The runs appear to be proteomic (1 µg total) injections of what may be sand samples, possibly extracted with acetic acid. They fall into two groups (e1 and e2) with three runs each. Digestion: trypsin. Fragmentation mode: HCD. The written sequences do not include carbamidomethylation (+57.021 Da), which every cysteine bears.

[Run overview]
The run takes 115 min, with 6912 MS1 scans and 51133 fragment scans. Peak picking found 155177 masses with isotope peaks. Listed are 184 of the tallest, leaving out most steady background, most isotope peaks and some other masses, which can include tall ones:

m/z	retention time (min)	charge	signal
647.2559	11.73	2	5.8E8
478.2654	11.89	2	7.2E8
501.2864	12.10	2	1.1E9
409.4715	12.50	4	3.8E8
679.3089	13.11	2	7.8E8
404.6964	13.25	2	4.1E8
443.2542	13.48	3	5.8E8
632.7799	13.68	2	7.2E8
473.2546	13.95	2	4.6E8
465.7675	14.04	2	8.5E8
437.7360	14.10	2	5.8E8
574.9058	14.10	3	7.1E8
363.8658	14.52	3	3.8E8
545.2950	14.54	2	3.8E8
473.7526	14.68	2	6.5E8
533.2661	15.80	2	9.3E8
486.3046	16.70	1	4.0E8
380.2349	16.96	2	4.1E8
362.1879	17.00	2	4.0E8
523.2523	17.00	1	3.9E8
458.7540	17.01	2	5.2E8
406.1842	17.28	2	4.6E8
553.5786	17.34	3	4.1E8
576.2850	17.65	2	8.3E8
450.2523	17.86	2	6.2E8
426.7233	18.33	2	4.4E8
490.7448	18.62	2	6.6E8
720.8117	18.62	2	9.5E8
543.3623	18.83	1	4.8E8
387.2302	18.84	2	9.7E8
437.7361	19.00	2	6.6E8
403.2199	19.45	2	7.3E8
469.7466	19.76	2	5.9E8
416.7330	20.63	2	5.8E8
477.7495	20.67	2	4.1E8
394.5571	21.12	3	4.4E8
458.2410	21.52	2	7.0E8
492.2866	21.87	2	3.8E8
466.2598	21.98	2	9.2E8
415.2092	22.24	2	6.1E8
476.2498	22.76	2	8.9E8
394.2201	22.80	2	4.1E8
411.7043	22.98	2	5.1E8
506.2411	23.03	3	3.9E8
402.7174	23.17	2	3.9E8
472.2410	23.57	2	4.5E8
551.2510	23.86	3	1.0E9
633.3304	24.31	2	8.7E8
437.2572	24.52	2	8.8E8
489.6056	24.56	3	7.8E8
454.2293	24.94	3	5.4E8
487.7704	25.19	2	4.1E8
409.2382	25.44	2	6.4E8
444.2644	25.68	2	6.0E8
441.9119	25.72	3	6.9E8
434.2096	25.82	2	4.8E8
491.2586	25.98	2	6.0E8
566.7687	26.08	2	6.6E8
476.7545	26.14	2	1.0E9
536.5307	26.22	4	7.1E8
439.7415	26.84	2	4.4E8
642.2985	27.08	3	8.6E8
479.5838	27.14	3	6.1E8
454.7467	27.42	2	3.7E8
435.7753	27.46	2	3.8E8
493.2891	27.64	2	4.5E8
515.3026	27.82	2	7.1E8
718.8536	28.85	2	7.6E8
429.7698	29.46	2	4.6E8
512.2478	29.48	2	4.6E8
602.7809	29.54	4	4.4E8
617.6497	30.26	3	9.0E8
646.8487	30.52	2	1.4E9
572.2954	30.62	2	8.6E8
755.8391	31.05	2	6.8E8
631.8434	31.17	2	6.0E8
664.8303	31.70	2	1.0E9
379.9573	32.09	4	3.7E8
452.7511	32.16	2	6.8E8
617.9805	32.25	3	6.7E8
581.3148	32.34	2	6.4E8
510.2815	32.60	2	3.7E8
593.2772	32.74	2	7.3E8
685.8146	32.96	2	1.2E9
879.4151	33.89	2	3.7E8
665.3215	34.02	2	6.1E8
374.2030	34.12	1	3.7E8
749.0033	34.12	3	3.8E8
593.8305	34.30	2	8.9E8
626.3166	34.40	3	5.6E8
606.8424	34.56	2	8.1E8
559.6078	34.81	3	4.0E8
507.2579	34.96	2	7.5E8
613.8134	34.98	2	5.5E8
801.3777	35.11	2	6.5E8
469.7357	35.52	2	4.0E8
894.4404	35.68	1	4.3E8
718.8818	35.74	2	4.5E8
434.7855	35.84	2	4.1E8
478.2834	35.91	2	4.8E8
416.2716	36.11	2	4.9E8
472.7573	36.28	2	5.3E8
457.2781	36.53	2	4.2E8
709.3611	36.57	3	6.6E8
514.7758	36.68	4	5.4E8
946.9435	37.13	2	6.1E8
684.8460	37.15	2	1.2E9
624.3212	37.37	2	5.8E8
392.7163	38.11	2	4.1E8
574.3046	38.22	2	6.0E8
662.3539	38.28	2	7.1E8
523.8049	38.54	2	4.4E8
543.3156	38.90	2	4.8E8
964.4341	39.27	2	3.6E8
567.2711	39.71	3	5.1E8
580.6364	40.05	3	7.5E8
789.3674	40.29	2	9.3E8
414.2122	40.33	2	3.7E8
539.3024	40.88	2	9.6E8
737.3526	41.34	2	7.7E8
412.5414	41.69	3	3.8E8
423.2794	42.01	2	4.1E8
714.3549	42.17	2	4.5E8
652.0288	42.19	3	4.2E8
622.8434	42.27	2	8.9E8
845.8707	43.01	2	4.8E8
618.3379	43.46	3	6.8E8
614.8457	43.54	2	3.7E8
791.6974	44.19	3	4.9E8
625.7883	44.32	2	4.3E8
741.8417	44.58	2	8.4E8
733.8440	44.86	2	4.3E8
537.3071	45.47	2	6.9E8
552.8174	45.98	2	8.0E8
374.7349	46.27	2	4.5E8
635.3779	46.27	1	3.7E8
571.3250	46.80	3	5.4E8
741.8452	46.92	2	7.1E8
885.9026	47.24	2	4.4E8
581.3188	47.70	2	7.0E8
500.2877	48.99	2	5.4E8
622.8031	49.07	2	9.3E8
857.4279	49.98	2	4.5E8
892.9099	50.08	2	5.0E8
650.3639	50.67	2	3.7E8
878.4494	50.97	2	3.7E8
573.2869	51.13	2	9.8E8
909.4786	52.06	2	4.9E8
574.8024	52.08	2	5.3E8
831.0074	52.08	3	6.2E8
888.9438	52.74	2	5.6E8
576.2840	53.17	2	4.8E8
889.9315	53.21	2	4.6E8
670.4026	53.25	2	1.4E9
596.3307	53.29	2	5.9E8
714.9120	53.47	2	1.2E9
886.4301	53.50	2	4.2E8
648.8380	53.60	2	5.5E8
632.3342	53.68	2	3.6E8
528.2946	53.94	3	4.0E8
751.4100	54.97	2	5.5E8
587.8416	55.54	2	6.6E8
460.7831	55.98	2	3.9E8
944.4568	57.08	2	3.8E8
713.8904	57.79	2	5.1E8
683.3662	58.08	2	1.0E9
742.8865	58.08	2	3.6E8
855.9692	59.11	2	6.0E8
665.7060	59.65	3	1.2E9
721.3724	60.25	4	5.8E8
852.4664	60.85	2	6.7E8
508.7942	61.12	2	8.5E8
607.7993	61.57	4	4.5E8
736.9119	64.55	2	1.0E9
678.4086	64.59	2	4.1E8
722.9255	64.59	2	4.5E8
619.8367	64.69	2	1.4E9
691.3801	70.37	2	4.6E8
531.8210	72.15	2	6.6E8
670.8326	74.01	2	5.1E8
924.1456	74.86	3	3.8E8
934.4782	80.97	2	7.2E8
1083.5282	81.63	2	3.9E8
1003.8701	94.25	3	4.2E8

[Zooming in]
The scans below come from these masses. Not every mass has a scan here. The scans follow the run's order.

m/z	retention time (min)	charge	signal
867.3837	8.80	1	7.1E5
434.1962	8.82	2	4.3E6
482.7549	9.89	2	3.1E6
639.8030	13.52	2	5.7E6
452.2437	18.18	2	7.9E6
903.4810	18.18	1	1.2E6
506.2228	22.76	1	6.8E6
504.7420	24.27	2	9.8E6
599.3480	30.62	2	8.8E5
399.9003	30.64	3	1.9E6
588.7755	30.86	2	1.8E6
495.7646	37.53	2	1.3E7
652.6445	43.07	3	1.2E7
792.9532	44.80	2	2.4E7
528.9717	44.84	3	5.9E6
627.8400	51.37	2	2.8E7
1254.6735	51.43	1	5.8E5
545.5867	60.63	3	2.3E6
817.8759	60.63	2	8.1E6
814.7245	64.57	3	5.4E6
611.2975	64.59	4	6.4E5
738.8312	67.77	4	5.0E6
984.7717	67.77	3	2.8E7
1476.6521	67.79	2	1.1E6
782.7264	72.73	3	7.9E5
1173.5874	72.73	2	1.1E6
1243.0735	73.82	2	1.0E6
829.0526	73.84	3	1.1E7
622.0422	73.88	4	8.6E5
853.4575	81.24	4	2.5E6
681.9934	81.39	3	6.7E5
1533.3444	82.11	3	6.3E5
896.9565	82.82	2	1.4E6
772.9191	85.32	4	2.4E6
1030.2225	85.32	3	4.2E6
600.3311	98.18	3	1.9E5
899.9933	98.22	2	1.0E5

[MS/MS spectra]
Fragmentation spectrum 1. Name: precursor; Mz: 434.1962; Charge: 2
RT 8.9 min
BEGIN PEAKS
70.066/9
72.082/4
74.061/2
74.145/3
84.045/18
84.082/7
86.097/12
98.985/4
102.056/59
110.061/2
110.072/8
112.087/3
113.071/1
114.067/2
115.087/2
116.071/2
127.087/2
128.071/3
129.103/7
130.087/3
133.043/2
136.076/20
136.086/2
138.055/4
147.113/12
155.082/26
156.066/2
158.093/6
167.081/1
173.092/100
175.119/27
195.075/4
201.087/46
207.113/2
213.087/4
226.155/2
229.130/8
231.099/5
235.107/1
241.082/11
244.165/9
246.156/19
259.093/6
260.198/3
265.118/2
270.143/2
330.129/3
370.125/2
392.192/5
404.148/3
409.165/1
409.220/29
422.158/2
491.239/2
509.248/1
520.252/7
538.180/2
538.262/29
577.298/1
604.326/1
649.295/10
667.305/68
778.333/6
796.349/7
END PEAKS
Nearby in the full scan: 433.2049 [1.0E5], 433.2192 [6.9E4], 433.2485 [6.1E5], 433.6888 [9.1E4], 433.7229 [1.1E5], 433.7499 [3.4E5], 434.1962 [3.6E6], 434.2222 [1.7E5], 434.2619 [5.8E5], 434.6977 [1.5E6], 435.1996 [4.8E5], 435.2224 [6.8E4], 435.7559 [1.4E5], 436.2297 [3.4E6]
Likeliest peptide: AEEEYAR, 0.99
Ions assigned:
- immonium E-H2O, 84.045
- immonium E, 102.056
- immonium R-NH3, 112.087
- immonium Y, 136.076
- y1-NH3, 158.093
- a2, 173.092
- y1, 175.119
- b2, 201.087
- internal-YA-CO, 207.113
- y2-NH3, 229.130
- internal-EE-CO, 231.099
- internal-YA, 235.107
- internal-EE-H2O, 241.082
- y2, 246.156
- internal-EE, 259.093
- b3, 330.129
- y3-NH3, 392.192
- internal-EEY-H2O, 404.148
- y3, 409.220
- internal-EEY, 422.158
- y4-H2O, 520.252
- y4, 538.262
- y5-H2O, 649.295
- y5, 667.305
- y6-H2O, 778.333
- y6, 796.349

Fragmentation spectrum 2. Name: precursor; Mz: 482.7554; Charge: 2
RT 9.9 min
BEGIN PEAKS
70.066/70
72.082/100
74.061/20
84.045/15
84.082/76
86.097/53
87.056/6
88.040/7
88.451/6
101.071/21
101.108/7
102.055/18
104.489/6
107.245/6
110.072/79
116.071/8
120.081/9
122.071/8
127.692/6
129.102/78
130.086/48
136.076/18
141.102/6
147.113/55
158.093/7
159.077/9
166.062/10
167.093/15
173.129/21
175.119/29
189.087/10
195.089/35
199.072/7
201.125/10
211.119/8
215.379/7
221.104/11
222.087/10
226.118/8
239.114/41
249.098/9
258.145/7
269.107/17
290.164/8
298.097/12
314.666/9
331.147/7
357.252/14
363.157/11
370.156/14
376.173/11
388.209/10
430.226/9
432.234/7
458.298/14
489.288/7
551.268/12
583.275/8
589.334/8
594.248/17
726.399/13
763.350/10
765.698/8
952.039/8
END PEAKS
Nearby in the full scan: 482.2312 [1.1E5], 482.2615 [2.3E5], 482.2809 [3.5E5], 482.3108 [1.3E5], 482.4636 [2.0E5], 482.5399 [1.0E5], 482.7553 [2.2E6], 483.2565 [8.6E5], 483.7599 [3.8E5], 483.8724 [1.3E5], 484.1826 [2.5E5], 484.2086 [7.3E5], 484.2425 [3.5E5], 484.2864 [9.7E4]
Likeliest peptide: THHMTPLK, 0.99
Ions assigned:
- immonium P, 70.066
- a1, 74.061
- immonium K-NH3, 84.082
- immonium L/I, 86.097
- immonium K, 101.108
- immonium H, 110.072
- y1-H2O, 129.102
- y1-NH3, 130.086
- y1, 147.113
- a2, 211.119
- b2-H2O, 221.104
- b2, 239.114
- y3, 357.252
- internal-HMT, 370.156
- b3, 376.173
- y7++, 432.234
- y4, 458.298
- y5, 589.334
- y6, 726.399

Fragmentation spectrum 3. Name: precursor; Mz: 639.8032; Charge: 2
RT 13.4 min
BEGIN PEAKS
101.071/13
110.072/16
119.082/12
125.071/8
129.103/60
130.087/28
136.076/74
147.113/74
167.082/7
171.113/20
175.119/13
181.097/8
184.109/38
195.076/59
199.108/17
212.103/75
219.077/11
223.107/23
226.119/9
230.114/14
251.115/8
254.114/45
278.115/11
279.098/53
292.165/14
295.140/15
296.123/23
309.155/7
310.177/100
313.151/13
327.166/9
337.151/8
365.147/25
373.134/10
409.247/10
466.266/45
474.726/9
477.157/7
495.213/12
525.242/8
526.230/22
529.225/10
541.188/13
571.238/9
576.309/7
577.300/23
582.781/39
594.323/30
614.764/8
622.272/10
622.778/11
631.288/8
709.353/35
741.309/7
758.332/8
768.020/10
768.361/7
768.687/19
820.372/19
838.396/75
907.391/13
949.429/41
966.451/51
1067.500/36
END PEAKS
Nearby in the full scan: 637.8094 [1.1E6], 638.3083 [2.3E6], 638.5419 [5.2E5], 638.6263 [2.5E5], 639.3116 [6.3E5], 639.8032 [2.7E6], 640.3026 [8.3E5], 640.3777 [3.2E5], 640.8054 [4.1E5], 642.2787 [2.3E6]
Likeliest peptide: NPTQEDQGVYK, 0.99
Ions assigned:
- immonium Q, 101.071
- y1-H2O, 129.103
- y1-NH3, 130.087
- immonium Y, 136.076
- y1, 147.113
- internal-PT-CO, 171.113
- internal-PT-H2O, 181.097
- a2, 184.109
- b2-NH3, 195.076
- internal-PT, 199.108
- b2, 212.103
- internal-TQ, 230.114
- y2-H2O, 292.165
- b3-H2O, 295.140
- b3-NH3, 296.123
- internal-PTQ-H2O, 309.155
- y2, 310.177
- b3, 313.151
- internal-PTQ, 327.166
- internal-QED, 373.134
- y3, 409.247
- y4, 466.266
- y8-H2O++, 474.726
- internal-PTQED, 571.238
- y5-NH3, 577.300
- y10++, 582.781
- y5, 594.323
- precursor-NH3++, 631.288
- y6, 709.353
- y7, 838.396
- y8-NH3, 949.429
- y8, 966.451
- y9, 1067.500

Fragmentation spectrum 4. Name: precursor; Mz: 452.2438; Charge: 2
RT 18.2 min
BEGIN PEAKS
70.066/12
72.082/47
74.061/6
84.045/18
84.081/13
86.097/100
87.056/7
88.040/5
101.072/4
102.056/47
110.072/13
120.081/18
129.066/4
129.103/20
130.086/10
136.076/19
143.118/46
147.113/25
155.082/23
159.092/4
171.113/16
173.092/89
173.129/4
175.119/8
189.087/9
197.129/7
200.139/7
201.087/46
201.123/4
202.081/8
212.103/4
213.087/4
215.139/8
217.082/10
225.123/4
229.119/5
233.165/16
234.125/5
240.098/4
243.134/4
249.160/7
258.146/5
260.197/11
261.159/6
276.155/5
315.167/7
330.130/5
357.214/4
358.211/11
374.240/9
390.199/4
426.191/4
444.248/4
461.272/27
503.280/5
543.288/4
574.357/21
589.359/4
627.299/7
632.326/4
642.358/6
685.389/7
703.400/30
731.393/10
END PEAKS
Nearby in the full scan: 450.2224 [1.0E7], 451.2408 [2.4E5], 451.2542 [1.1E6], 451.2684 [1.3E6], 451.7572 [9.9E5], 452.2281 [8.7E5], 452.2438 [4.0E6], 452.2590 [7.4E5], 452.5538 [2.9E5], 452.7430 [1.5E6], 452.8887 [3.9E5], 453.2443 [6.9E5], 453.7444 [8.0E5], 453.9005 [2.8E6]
Likeliest peptide: AEELSNLK, 0.99
Ions assigned:
- immonium E-H2O, 84.045
- immonium K-NH3, 84.081
- immonium L/I, 86.097
- immonium N, 87.056
- immonium E, 102.056
- y1-H2O, 129.103
- y1-NH3, 130.086
- y1, 147.113
- a2, 173.092
- internal-LS-CO, 173.129
- b2, 201.087
- internal-LS, 201.123
- internal-SN, 202.081
- internal-EL-CO, 215.139
- internal-EL-H2O, 225.123
- internal-EL, 243.134
- y2, 260.197
- internal-LSN, 315.167
- b3, 330.130
- y3-NH3, 357.214
- y3, 374.240
- y4-NH3, 444.248
- y4, 461.272
- y5, 574.357
- y6-H2O, 685.389
- y6, 703.400

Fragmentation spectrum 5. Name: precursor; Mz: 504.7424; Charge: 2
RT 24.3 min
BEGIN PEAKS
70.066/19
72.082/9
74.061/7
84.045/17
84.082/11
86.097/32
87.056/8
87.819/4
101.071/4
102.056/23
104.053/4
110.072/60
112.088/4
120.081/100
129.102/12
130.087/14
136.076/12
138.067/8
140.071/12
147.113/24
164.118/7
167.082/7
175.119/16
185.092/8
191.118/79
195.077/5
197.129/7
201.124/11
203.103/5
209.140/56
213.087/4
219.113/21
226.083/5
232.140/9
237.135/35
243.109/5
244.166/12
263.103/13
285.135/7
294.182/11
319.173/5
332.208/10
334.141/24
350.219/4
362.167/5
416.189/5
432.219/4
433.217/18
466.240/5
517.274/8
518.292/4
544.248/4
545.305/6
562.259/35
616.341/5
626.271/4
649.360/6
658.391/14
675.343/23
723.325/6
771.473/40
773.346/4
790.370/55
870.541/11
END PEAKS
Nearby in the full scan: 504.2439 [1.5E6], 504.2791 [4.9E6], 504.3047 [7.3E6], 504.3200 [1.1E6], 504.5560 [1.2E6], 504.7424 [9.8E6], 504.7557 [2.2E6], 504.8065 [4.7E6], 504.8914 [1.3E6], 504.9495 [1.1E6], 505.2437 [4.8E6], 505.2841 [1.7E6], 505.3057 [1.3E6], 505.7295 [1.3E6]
Likeliest peptide: AFDIENGSR, 0.99
Ions assigned:
- immonium E-H2O, 84.045
- immonium L/I, 86.097
- immonium N, 87.056
- immonium E, 102.056
- immonium R-NH3, 112.088
- immonium F, 120.081
- y1, 175.119
- a2, 191.118
- b2, 219.113
- internal-FD, 263.103
- y3, 319.173
- b3, 334.141
- y4-NH3, 416.189
- y4, 433.217
- y5-H2O, 544.248
- y5, 562.259
- y6, 675.343
- y7-NH3, 773.346
- y7, 790.370
Looks chimeric with: HVILLAEGR (2+), giving y2 232.140, b2 237.135, b3 350.219, y4 432.219, y5 545.305, y6 658.391, y7 771.473, y8 870.541

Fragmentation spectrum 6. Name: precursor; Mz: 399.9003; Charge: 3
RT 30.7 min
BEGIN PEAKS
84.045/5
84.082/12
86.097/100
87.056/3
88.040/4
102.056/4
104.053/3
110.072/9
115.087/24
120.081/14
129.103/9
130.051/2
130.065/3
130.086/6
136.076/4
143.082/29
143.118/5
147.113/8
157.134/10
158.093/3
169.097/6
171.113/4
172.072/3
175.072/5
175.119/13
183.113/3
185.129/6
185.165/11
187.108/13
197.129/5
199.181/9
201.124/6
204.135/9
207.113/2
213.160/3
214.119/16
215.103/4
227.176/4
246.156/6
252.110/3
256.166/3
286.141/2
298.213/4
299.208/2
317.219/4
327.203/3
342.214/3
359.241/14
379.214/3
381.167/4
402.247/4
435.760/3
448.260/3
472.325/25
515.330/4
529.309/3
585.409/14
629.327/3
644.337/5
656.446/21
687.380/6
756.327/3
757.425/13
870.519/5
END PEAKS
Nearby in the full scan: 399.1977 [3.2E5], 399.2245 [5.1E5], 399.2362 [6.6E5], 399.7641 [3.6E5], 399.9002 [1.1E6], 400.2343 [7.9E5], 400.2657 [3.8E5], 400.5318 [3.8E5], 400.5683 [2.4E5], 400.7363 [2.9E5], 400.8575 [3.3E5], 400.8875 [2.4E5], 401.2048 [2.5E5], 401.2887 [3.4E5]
Likeliest peptide: LDVILDRPEK, 0.99
Ions assigned:
- immonium E-H2O, 84.045
- immonium K-NH3, 84.082
- immonium L/I, 86.097
- immonium D, 88.040
- immonium E, 102.056
- y1-H2O, 129.103
- y1-NH3, 130.086
- y1, 147.113
- y3++, 187.108
- a2, 201.124
- y6++, 379.214
- y7++, 435.760
- y4, 529.309
- y5, 644.337
- y6, 757.425
Looks chimeric with: AAALLLAR (2+), giving b2 143.082, y1 175.119, b3 214.119, y2 246.156, b4 327.203, y3 359.241, y4 472.325, y5 585.409, y6 656.446

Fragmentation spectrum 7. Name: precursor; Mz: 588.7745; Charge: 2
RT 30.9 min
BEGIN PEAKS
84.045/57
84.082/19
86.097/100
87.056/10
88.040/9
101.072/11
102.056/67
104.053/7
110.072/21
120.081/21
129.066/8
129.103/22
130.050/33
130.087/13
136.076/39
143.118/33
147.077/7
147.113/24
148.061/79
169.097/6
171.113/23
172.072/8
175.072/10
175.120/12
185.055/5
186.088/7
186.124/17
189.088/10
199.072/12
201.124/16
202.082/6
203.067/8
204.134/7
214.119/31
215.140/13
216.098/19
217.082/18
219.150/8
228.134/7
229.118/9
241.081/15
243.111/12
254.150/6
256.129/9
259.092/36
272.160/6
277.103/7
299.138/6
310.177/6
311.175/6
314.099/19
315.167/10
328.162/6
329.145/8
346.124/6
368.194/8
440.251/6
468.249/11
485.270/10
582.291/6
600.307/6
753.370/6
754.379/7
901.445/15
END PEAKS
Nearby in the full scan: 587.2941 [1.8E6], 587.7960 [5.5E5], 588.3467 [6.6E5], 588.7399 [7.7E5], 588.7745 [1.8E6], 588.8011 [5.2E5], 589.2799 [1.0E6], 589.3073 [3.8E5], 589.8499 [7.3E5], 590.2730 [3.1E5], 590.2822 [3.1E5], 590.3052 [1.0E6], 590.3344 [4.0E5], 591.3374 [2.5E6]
Likeliest peptide: GLTNVNVDSEE, 0.99
Ions assigned:
- immonium E-H2O, 84.045
- immonium L/I, 86.097
- immonium N, 87.056
- immonium D, 88.040
- immonium E, 102.056
- y1-H2O, 130.050
- a2, 143.118
- y1, 148.061
- b2, 171.113
- b3-H2O, 254.150
- y2-H2O, 259.092
- b3, 272.160
- y2, 277.103
- internal-TNV, 315.167
- internal-NVN, 328.162
- internal-NVD, 329.145
- y3-H2O, 346.124
- b4-H2O, 368.194
- b5-NH3, 468.249
- b5, 485.270
- b6-NH3, 582.291

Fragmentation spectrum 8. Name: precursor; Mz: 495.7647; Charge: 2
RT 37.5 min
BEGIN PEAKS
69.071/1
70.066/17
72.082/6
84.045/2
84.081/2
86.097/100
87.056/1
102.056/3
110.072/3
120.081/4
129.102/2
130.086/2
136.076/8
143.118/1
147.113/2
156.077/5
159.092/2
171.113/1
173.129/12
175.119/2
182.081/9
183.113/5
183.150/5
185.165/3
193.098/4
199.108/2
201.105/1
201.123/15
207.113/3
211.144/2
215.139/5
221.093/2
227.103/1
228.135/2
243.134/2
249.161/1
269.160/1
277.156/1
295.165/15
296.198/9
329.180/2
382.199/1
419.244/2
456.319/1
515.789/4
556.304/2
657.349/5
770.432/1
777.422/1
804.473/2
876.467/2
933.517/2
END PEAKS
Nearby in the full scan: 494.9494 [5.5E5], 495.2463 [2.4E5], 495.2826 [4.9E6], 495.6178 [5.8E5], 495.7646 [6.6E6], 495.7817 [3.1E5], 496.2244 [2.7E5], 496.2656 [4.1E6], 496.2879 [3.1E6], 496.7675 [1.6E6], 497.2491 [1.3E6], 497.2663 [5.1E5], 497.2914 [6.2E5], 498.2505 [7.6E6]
Likeliest peptide: unidentified

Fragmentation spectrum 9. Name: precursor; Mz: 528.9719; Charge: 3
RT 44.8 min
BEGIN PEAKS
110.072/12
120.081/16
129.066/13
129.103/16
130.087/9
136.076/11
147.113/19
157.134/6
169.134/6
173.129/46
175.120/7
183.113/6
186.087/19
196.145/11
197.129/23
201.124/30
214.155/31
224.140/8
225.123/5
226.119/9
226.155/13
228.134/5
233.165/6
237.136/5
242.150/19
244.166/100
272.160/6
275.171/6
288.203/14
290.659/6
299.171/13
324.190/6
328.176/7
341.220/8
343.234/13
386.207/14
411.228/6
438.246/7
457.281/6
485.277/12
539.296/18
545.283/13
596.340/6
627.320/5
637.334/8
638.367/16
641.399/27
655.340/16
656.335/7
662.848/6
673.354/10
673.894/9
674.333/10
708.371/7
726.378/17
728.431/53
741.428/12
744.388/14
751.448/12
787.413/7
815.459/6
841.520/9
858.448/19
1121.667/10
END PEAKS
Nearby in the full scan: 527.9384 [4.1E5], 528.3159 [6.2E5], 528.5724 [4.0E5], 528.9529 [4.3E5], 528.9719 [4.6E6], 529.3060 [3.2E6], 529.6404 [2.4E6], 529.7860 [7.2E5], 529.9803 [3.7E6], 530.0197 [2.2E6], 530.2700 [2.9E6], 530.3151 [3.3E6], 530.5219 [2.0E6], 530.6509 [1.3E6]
Likeliest peptide: QIVSSTGALSLGQVPK, 0.99
Ions assigned:
- internal-GA, 129.066
- y1-H2O, 129.103
- y1-NH3, 130.087
- y1, 147.113
- internal-VP-CO, 169.134
- internal-LS-CO, 173.129
- internal-LS-H2O, 183.113
- internal-GQ, 186.087
- internal-VP, 197.129
- internal-LS, 201.124
- a2, 214.155
- b2-H2O, 224.140
- b2-NH3, 225.123
- y2-H2O, 226.155
- internal-QV, 228.134
- b2, 242.150
- y2, 244.166
- internal-ALS, 272.160
- internal-LGQ, 299.171
- b3-NH3, 324.190
- b3, 341.220
- y3, 343.234
- internal-SLGQ, 386.207
- b4-NH3, 411.228
- y6, 641.399
- b7-H2O, 655.340
- b7, 673.354
- b8-H2O, 726.378
- y7, 728.431
- b8, 744.388
- y8, 841.520

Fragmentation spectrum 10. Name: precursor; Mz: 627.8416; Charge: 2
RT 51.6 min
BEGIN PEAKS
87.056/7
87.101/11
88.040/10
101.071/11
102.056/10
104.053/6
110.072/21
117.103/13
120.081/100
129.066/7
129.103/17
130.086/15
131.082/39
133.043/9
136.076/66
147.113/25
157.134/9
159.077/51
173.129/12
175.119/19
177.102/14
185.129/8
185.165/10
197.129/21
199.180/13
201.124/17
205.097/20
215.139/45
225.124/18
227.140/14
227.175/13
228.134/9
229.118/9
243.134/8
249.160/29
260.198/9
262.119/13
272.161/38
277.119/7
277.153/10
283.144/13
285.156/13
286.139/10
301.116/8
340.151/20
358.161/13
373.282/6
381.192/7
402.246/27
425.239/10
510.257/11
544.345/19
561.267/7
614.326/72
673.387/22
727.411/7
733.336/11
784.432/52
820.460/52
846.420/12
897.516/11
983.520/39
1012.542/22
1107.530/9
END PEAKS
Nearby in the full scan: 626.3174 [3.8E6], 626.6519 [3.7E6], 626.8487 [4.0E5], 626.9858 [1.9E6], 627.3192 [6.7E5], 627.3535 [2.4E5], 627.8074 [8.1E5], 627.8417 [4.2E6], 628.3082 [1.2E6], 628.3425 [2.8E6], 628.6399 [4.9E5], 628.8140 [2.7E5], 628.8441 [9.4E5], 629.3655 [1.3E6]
Likeliest peptide: SALYFEGNLIK, 0.99
Ions assigned:
- immonium N, 87.056
- immonium E, 102.056
- immonium F, 120.081
- y1-H2O, 129.103
- y1-NH3, 130.086
- a2, 131.082
- immonium Y, 136.076
- y1, 147.113
- b2, 159.077
- y2, 260.198
- b3, 272.161
- internal-GNL, 285.156
- internal-EGN, 301.116
- y3, 373.282
- y5, 544.345
- y6, 673.387
- y7, 820.460
- y8, 983.520
Looks chimeric with: EIDIGIPDAVGR (2+), giving y1 175.119, b2 243.134, b3 358.161, y4 402.246, y6 614.326, y7 727.411, y8 784.432, y9 897.516, y10 1012.542

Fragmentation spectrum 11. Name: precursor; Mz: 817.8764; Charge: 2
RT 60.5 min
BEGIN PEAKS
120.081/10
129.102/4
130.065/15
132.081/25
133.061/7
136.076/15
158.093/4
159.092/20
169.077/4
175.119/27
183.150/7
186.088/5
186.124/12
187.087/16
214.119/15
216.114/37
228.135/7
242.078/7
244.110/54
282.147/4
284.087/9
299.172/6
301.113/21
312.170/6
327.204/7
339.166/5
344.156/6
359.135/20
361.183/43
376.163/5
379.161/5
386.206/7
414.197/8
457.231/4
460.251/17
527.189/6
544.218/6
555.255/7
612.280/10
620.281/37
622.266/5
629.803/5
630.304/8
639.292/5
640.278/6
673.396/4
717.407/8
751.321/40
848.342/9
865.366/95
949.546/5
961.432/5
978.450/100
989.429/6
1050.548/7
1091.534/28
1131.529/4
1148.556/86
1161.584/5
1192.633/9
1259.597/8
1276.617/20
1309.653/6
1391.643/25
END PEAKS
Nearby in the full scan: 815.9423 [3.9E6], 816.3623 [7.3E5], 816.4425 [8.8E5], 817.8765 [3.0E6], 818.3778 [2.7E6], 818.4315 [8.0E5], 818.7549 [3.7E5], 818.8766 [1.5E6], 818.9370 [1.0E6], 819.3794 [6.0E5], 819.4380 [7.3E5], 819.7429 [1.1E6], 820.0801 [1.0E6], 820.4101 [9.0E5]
Likeliest peptide: GWDQGLLNMCVGER, 0.99
Ions assigned:
- y1-NH3, 158.093
- immonium W, 159.092
- y1, 175.119
- internal-QG, 186.088
- a2, 216.114
- internal-LN, 228.135
- b2, 244.110
- internal-QGL, 299.172
- internal-DQG, 301.113
- y3-NH3, 344.156
- b3, 359.135
- y3, 361.183
- internal-DQGL, 414.197
- y4, 460.251
- b5-NH3, 527.189
- b5, 544.218
- y5, 620.281
- y11-H2O++, 629.803
- y11-NH3++, 630.304
- b6-H2O, 639.292
- b6-NH3, 640.278
- y6, 751.321
- y7-NH3, 848.342
- y7, 865.366
- y8-NH3, 961.432
- y8, 978.450
- y9, 1091.534
- y10-NH3, 1131.529
- y10, 1148.556
- y11-NH3, 1259.597
- y11, 1276.617
- y12, 1391.643

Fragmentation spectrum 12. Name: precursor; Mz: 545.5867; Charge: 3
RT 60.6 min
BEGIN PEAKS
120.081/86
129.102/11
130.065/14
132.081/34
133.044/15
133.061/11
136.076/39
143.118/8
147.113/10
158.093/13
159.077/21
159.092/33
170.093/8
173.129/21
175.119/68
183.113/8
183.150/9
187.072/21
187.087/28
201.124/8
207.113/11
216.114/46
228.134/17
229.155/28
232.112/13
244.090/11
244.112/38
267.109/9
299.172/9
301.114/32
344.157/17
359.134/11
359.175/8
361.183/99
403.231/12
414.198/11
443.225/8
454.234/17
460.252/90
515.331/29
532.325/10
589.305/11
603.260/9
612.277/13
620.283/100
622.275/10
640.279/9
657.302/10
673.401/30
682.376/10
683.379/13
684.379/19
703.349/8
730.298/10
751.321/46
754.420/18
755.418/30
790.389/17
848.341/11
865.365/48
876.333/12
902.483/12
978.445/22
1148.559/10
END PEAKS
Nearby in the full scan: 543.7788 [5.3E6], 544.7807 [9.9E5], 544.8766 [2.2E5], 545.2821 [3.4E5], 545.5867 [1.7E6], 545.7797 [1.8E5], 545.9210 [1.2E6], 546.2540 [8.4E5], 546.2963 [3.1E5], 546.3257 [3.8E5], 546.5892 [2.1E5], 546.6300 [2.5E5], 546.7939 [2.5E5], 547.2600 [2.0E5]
The same neutral mass as scan 11, in a different charge state and at about the same time. Shared peaks include scan 11's y1, y3, y4, y5, y6, y7, y8 and y10.
Likeliest peptide: GWDQGLLNMCVGER, 0.99
Ions assigned:
- immonium C(cam), 133.044
- y1-NH3, 158.093
- internal-GE-CO, 159.077
- immonium W, 159.092
- y1, 175.119
- internal-GE, 187.072
- a2, 216.114
- internal-LN, 228.134
- b2, 244.112
- internal-QGL, 299.172
- internal-DQG, 301.114
- y3-NH3, 344.157
- b3, 359.134
- internal-LNM, 359.175
- y3, 361.183
- internal-DQGL, 414.198
- y4-NH3, 443.225
- y4, 460.252
- y5-NH3, 603.260
- y5, 620.283
- b6-NH3, 640.279
- b6, 657.302
- y6, 751.321
- y7-NH3, 848.341
- y7, 865.365
- y8, 978.445
- y10, 1148.559

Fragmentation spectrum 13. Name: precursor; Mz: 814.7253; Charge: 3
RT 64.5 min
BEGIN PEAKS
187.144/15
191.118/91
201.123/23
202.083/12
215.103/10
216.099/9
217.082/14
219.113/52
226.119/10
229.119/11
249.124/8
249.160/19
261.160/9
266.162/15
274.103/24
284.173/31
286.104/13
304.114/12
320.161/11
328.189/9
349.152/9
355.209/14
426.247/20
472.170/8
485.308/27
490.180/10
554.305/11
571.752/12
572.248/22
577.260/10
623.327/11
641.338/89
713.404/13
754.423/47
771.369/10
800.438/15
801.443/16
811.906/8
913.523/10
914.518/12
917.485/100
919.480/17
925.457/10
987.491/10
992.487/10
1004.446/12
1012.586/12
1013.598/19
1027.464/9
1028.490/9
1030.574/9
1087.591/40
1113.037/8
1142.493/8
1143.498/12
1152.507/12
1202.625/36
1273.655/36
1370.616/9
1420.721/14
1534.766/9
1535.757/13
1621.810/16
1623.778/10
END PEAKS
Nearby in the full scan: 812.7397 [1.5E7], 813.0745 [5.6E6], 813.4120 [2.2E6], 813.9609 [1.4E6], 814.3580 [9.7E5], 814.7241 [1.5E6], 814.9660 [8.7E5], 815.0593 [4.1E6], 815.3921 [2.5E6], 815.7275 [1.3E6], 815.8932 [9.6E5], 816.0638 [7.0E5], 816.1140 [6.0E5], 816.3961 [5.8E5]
Likeliest peptide: AFTDSADLSNFADGIYISQAAHK, 0.99
Ions assigned:
- a2, 191.118
- internal-LS, 201.123
- internal-SN, 202.083
- internal-SQ, 216.099
- internal-TD, 217.082
- b2, 219.113
- internal-DL, 229.119
- internal-FT, 249.124
- y2-H2O, 266.162
- internal-DSA, 274.103
- y2, 284.173
- internal-TDS-H2O, 286.104
- internal-TDS, 304.114
- b3, 320.161
- internal-SNF, 349.152
- y3, 355.209
- y4, 426.247
- y5, 554.305
- y6-H2O, 623.327
- y6, 641.338
- y7, 754.423
- y8, 917.485
- y17++, 925.457
- y9, 1030.574
- y10, 1087.591
- y11, 1202.625
- y12, 1273.655
- y13, 1420.721
- y14, 1534.766
- y14 iso1, 1535.757
- y15, 1621.810

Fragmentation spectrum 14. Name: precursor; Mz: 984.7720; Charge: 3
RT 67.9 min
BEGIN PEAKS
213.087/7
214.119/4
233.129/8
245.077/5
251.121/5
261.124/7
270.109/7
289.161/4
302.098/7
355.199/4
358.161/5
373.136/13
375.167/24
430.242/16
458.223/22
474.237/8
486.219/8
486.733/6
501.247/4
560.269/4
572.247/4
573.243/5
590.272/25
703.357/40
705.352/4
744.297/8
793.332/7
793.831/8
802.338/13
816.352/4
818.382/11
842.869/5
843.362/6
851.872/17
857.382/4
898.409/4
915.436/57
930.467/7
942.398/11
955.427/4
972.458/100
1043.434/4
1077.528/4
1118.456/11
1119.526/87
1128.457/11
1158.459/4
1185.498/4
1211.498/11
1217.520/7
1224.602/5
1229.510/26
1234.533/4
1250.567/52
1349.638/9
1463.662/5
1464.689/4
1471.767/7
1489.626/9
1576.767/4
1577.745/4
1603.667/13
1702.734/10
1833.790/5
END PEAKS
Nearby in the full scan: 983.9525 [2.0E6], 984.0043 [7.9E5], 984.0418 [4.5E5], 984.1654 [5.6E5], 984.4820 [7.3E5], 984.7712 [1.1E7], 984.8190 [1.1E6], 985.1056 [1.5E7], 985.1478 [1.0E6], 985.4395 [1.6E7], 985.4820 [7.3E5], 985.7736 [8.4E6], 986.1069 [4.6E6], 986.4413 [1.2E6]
Likeliest peptide: ADADLGDFHGETPYNVMFGPDICGPTR, 0.98
Ions assigned:
- internal-PD, 213.087
- internal-NV, 214.119
- internal-PY-CO, 233.129
- internal-PY, 261.124
- internal-GPD, 270.109
- internal-DAD, 302.098
- b4, 373.136
- internal-PYN, 375.167
- y4, 430.242
- y8++, 458.223
- internal-PYNV, 474.237
- b5, 486.219
- y9++, 486.733
- y10++, 560.269
- y5-NH3, 573.243
- y5, 590.272
- y6, 703.357
- b15-H2O++, 793.332
- b15-NH3++, 793.831
- b15++, 802.338
- y7, 818.382
- b16-H2O++, 842.869
- b16-NH3++, 843.362
- b16++, 851.872
- y8-NH3, 898.409
- y8, 915.436
- b9, 942.398
- y9-NH3, 955.427
- y9, 972.458
- y10, 1119.526
- b11, 1128.457
- b12-H2O, 1211.498
- b12, 1229.510
- y11, 1250.567
- y12, 1349.638
- b14, 1489.626
- b15, 1603.667
- b16, 1702.734
- b17, 1833.790

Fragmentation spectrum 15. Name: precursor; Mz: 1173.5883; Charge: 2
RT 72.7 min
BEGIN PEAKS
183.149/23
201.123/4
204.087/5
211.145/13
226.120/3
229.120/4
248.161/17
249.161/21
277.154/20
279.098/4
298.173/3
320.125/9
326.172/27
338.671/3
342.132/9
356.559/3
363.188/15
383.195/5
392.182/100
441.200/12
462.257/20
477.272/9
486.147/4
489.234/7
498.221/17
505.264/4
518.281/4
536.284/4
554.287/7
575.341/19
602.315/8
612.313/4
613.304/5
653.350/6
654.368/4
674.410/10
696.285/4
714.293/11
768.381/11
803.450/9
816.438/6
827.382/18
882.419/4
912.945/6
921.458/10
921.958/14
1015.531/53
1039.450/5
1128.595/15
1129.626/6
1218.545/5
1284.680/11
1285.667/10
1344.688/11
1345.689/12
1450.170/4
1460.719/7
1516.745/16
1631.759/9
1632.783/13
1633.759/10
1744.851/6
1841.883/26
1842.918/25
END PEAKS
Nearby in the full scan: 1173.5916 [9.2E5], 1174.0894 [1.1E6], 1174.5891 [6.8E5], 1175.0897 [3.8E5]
Likeliest peptide: LYDLPIDGDSELPDEVLVDTK, 0.99
Ions assigned:
- internal-LP-CO, 183.149
- internal-DL-CO, 201.123
- internal-LP, 211.145
- internal-DL, 229.120
- y2, 248.161
- a2, 249.161
- b2, 277.154
- internal-YD, 279.098
- internal-DLP, 326.172
- internal-PDE, 342.132
- y3, 363.188
- internal-PIDG, 383.195
- b3, 392.182
- internal-PDEV, 441.200
- y4, 462.257
- a4, 477.272
- internal-YDLP, 489.234
- internal-PIDGD, 498.221
- b4, 505.264
- y5, 575.341
- b5, 602.315
- internal-PDEVLV, 653.350
- y6, 674.410
- y7, 803.450
- y17-NH3++, 912.945
- y17++, 921.458
- y17++ iso1, 921.958
- y9, 1015.531
- b11, 1218.545
- y12, 1344.688
- y12 iso1, 1345.689
- y14, 1516.745
- y15, 1631.759
- y16, 1744.851
- y17, 1841.883

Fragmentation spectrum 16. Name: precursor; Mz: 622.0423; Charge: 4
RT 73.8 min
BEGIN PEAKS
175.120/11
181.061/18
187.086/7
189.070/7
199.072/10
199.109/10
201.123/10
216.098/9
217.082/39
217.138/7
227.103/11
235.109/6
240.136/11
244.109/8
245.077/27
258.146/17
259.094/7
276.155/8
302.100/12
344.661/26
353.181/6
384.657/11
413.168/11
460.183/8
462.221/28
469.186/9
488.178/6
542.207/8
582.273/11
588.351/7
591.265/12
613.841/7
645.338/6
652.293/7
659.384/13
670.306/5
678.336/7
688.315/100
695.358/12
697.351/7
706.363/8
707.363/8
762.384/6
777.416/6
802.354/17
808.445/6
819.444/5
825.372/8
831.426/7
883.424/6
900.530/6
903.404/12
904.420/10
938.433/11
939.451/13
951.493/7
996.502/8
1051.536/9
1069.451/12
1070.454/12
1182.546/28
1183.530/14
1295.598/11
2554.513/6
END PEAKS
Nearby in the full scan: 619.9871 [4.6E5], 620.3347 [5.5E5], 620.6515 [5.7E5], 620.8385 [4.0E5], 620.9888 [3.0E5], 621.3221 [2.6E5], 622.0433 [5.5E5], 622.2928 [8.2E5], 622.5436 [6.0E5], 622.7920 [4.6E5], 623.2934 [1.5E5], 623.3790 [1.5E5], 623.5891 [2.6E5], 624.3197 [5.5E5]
Likeliest peptide: DEGWLAEHMLIMGVTNPEGEEK, 0.99
Ions assigned:
- internal-MG, 189.070
- internal-PE-CO, 199.109
- internal-VT, 201.123
- internal-TN, 216.098
- a2, 217.082
- internal-PE, 227.103
- internal-GW, 244.109
- b2, 245.077
- y2-H2O, 258.146
- internal-EE, 259.094
- y2, 276.155
- b3, 302.100
- y6++, 344.661
- internal-PEGE, 413.168
- a4, 460.183
- y4, 462.221
- internal-AEHM, 469.186
- b4, 488.178
- internal-PEGEE, 542.207
- y5, 591.265
- y6-H2O, 670.306
- y6, 688.315
- y7, 802.354
- y8, 903.404
- b9, 1069.451
- b9 iso1, 1070.454
- b11, 1295.598

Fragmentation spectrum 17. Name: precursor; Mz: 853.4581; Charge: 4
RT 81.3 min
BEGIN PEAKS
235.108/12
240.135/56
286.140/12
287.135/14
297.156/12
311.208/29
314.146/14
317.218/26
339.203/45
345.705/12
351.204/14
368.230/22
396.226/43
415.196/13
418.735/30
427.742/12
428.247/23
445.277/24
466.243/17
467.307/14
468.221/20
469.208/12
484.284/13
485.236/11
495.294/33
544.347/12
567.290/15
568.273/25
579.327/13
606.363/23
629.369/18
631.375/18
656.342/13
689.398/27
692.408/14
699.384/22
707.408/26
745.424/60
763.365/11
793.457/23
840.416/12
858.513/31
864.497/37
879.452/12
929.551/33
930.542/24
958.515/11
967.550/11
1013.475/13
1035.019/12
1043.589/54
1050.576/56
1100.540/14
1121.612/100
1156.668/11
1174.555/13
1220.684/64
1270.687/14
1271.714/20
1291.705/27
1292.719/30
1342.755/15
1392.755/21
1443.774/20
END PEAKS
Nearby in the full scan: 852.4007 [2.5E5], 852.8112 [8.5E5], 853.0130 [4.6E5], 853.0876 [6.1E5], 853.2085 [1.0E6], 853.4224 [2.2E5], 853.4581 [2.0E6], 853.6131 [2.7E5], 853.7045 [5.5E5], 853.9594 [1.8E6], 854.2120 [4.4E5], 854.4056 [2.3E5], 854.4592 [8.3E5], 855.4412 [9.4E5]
Likeliest peptide: unidentified

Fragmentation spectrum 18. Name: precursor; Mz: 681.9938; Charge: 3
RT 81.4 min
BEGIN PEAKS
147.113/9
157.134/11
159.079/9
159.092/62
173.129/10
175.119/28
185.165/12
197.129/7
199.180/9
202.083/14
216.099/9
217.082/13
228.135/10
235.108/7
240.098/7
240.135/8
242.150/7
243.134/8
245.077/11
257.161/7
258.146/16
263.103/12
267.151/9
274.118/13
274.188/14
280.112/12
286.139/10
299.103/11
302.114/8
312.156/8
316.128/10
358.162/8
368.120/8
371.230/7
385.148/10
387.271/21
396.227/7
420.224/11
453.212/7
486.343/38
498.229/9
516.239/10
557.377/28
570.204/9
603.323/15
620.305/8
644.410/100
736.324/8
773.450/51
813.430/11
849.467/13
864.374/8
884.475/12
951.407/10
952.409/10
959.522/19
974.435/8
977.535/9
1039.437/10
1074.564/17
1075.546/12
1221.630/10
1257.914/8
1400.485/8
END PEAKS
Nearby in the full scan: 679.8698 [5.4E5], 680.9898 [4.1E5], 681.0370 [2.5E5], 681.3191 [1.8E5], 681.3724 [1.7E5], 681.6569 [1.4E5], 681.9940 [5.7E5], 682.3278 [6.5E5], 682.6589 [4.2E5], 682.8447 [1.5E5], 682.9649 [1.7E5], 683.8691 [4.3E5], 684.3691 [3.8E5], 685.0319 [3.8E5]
Likeliest peptide: SNNSLCFFDWESAVLVR, 0.99
Ions assigned:
- immonium W, 159.092
- y1, 175.119
- b2, 202.083
- internal-ES, 217.082
- internal-FD-CO, 235.108
- internal-SAV-H2O, 240.135
- y2-NH3, 257.161
- internal-SAV, 258.146
- internal-FD, 263.103
- internal-DW-CO, 274.118
- y2, 274.188
- b3-NH3, 299.103
- internal-DW, 302.114
- b3, 316.128
- internal-SAVL, 371.230
- b4-H2O, 385.148
- y3, 387.271
- y4, 486.343
- b5-H2O, 498.229
- b5, 516.239
- y5, 557.377
- internal-CFFD, 570.204
- y6, 644.410
- y7, 773.450
- b8-H2O, 952.409
- y8, 959.522
- y9, 1074.564
- y10, 1221.630

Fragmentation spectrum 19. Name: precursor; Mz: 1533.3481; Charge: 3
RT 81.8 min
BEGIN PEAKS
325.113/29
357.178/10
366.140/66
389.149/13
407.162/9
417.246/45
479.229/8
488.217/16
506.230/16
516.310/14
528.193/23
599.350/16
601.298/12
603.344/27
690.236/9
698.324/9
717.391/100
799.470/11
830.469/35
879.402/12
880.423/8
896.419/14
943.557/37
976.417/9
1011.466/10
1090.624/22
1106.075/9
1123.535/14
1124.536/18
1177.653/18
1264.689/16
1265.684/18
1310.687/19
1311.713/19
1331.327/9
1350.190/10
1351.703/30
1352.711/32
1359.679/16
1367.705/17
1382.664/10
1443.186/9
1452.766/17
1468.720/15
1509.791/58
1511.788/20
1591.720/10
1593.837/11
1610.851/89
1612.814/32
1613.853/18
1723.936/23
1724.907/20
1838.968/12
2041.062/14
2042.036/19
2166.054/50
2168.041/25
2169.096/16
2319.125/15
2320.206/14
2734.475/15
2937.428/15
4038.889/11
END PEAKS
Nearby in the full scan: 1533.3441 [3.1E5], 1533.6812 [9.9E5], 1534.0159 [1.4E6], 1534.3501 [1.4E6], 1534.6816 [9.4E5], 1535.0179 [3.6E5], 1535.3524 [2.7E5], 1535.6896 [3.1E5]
Likeliest peptide: not identified

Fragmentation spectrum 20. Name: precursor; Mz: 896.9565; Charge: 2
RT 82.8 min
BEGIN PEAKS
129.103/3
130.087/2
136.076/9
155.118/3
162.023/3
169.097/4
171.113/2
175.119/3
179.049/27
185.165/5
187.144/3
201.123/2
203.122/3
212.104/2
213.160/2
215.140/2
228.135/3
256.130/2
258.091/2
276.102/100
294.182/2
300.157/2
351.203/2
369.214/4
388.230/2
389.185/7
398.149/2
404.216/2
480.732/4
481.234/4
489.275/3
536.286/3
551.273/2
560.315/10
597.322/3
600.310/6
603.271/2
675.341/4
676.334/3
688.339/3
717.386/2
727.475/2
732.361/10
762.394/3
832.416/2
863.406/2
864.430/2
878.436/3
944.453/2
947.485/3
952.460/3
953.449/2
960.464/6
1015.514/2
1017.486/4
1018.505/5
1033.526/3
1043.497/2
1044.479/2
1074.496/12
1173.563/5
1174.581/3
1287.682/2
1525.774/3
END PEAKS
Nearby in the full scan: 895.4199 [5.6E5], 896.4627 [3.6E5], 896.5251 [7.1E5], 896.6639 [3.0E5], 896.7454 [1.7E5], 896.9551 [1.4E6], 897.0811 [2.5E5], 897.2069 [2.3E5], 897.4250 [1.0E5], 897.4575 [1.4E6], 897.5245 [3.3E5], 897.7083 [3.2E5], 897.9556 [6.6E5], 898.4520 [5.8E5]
Likeliest peptide: VMSALGEYLNVNILPC, 0.70
Ions assigned:
- immonium Y, 136.076
- internal-LG, 171.113
- y1, 179.049
- a2, 203.122
- internal-LN, 228.135
- y2-H2O, 258.091
- y2, 276.102
- internal-LGE, 300.157
- b4, 389.185
- b7, 688.339

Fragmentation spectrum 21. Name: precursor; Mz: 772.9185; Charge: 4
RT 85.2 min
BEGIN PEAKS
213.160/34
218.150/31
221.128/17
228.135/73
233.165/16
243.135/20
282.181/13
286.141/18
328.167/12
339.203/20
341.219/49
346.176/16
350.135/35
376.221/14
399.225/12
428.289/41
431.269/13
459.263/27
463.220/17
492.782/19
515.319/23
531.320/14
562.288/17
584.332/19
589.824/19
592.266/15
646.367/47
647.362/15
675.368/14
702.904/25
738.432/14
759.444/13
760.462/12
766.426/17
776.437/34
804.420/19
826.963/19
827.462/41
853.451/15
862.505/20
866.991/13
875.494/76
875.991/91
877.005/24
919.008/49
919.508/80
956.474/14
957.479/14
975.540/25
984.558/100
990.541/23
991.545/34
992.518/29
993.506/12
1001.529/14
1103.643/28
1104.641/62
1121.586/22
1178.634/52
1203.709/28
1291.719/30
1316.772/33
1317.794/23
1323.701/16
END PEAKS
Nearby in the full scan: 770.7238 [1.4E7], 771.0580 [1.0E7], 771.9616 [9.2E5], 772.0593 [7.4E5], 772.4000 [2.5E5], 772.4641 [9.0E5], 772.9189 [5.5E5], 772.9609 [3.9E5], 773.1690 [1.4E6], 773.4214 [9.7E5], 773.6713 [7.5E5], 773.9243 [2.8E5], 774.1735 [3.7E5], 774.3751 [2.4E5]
Likeliest peptide: LVGEYLESTFISPTFLIGHPQIMSPLAK, 0.99
Ions assigned:
- b2, 213.160
- y2, 218.150
- internal-LE, 243.135
- internal-PLA, 282.181
- internal-VGE, 286.141
- internal-PTF-H2O, 328.167
- internal-PQI, 339.203
- internal-PTF, 346.176
- internal-GEY, 350.135
- b4, 399.225
- y4, 428.289
- internal-FLIG, 431.269
- internal-PTFL, 459.263
- internal-GEYL, 463.220
- y9++, 492.782
- y5, 515.319
- b5, 562.288
- y11++, 589.824
- y6, 646.367
- b6, 675.368
- y13++, 702.904
- y7, 759.444
- y14++, 776.437
- b7, 804.420
- y15++, 826.963
- y16++, 875.494
- y16++ iso1, 875.991
- y17++, 919.008
- y17++ iso1, 919.508
- y18++, 975.540
- y9, 984.558
- y27+++, 992.518
- y11, 1178.634
- y12, 1291.719
Looks chimeric with: VQLVIETTLAVAGTK (2+), giving b2 228.135, b3 341.219, y4 376.221, y8 760.462, y10 990.541

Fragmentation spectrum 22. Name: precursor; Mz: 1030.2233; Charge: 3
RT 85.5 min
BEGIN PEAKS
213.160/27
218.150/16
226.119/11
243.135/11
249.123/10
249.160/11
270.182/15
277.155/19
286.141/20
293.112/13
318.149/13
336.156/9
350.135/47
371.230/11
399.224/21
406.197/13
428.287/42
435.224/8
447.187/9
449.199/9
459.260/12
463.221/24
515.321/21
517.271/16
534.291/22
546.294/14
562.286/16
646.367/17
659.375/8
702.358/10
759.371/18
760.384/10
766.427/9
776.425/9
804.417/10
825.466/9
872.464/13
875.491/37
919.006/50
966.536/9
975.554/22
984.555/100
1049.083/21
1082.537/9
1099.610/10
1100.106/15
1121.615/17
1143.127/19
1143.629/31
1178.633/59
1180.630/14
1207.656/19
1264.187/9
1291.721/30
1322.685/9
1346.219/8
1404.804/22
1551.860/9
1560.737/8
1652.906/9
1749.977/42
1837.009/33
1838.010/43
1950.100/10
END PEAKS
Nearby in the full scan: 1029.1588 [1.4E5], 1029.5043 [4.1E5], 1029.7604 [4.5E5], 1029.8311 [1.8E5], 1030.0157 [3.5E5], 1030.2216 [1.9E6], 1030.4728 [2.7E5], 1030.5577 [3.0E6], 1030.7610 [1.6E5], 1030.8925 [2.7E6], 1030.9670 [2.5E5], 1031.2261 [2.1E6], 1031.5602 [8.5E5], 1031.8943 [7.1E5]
The same neutral mass as scan 21, in a different charge state and at about the same time. Shared peaks include that scan's y5, y6, y9, y11, y12, y16++, y17++ and y18++.
Likeliest peptide: LVGEYLESTFISPTFLIGHPQIMSPLAK, 0.99
Ions assigned:
- b2, 213.160
- y2, 218.150
- internal-PQ, 226.119
- internal-LE, 243.135
- internal-TF, 249.123
- y5-H2O++, 249.160
- b3, 270.182
- internal-YL, 277.155
- internal-VGE, 286.141
- internal-EY, 293.112
- internal-STF, 336.156
- internal-GEY, 350.135
- a4, 371.230
- b4, 399.224
- internal-EYL, 406.197
- y4, 428.287
- internal-PTFL, 459.260
- internal-GEYL, 463.221
- y5, 515.321
- a5, 534.291
- b5, 562.286
- y6, 646.367
- a7, 776.425
- b7, 804.417
- y16++, 875.491
- y17++, 919.006
- y9-H2O, 966.536
- y18++, 975.554
- y9, 984.555
- y19++, 1049.083
- y20++, 1099.610
- y20++ iso1, 1100.106
- y10, 1121.615
- y21++, 1143.127
- y21++ iso1, 1143.629
- y11, 1178.633
- y22++, 1207.656
- y23++, 1264.187
- y12, 1291.721
- b24-NH3++, 1322.685
- y13, 1404.804
- y14, 1551.860
- y15, 1652.906
- y16, 1749.977
- y17, 1837.009
- y17 iso1, 1838.010
- y18, 1950.100

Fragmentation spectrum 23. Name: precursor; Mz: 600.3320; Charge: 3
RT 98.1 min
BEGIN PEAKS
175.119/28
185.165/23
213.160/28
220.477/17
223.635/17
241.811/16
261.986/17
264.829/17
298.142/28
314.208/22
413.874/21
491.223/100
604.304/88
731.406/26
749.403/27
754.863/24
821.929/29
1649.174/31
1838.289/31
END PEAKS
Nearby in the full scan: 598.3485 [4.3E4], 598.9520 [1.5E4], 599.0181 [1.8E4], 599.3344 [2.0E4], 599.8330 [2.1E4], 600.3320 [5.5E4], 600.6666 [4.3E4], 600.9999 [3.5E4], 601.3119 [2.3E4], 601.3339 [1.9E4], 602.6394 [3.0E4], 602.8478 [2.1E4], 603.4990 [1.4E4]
Likeliest peptide: VLTPAEIMNIILGGSDR, 0.90
Ions assigned:
- y1, 175.119
- a2, 185.165
- b2, 213.160
- internal-PAE, 298.142
- b3, 314.208
- y5, 491.223
- y6, 604.304

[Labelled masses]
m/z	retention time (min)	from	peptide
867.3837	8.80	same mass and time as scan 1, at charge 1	AEEEYAR
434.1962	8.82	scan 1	AEEEYAR
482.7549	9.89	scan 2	THHMTPLK
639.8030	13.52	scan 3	NPTQEDQGVYK
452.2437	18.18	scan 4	AEELSNLK
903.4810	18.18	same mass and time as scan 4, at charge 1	AEELSNLK
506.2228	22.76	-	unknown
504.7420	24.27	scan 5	AFDIENGSR
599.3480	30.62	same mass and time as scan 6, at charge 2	LDVILDRPEK
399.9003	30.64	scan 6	LDVILDRPEK
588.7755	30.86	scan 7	GLTNVNVDSEE
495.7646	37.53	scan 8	unknown
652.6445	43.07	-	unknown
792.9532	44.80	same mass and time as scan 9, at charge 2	QIVSSTGALSLGQVPK
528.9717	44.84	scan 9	QIVSSTGALSLGQVPK
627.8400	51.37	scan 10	SALYFEGNLIK
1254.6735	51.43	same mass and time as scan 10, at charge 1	SALYFEGNLIK
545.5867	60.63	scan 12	GWDQGLLNMCVGER
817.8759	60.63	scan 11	GWDQGLLNMCVGER
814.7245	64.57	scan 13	AFTDSADLSNFADGIYISQAAHK
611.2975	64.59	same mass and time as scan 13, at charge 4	AFTDSADLSNFADGIYISQAAHK
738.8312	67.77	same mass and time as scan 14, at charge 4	ADADLGDFHGETPYNVMFGPDICGPTR
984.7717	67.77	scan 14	ADADLGDFHGETPYNVMFGPDICGPTR
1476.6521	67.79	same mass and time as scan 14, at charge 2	ADADLGDFHGETPYNVMFGPDICGPTR
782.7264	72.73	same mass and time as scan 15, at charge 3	LYDLPIDGDSELPDEVLVDTK
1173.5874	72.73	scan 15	LYDLPIDGDSELPDEVLVDTK
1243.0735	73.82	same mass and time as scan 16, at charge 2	DEGWLAEHMLIMGVTNPEGEEK
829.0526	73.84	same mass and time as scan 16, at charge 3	DEGWLAEHMLIMGVTNPEGEEK
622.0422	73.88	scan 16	DEGWLAEHMLIMGVTNPEGEEK
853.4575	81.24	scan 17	unknown
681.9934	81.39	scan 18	SNNSLCFFDWESAVLVR
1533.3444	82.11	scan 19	unknown
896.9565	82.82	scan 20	VMSALGEYLNVNILPC (uncertain)
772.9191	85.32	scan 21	LVGEYLESTFISPTFLIGHPQIMSPLAK
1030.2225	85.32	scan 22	LVGEYLESTFISPTFLIGHPQIMSPLAK
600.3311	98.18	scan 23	VLTPAEIMNIILGGSDR
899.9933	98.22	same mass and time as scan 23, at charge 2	VLTPAEIMNIILGGSDR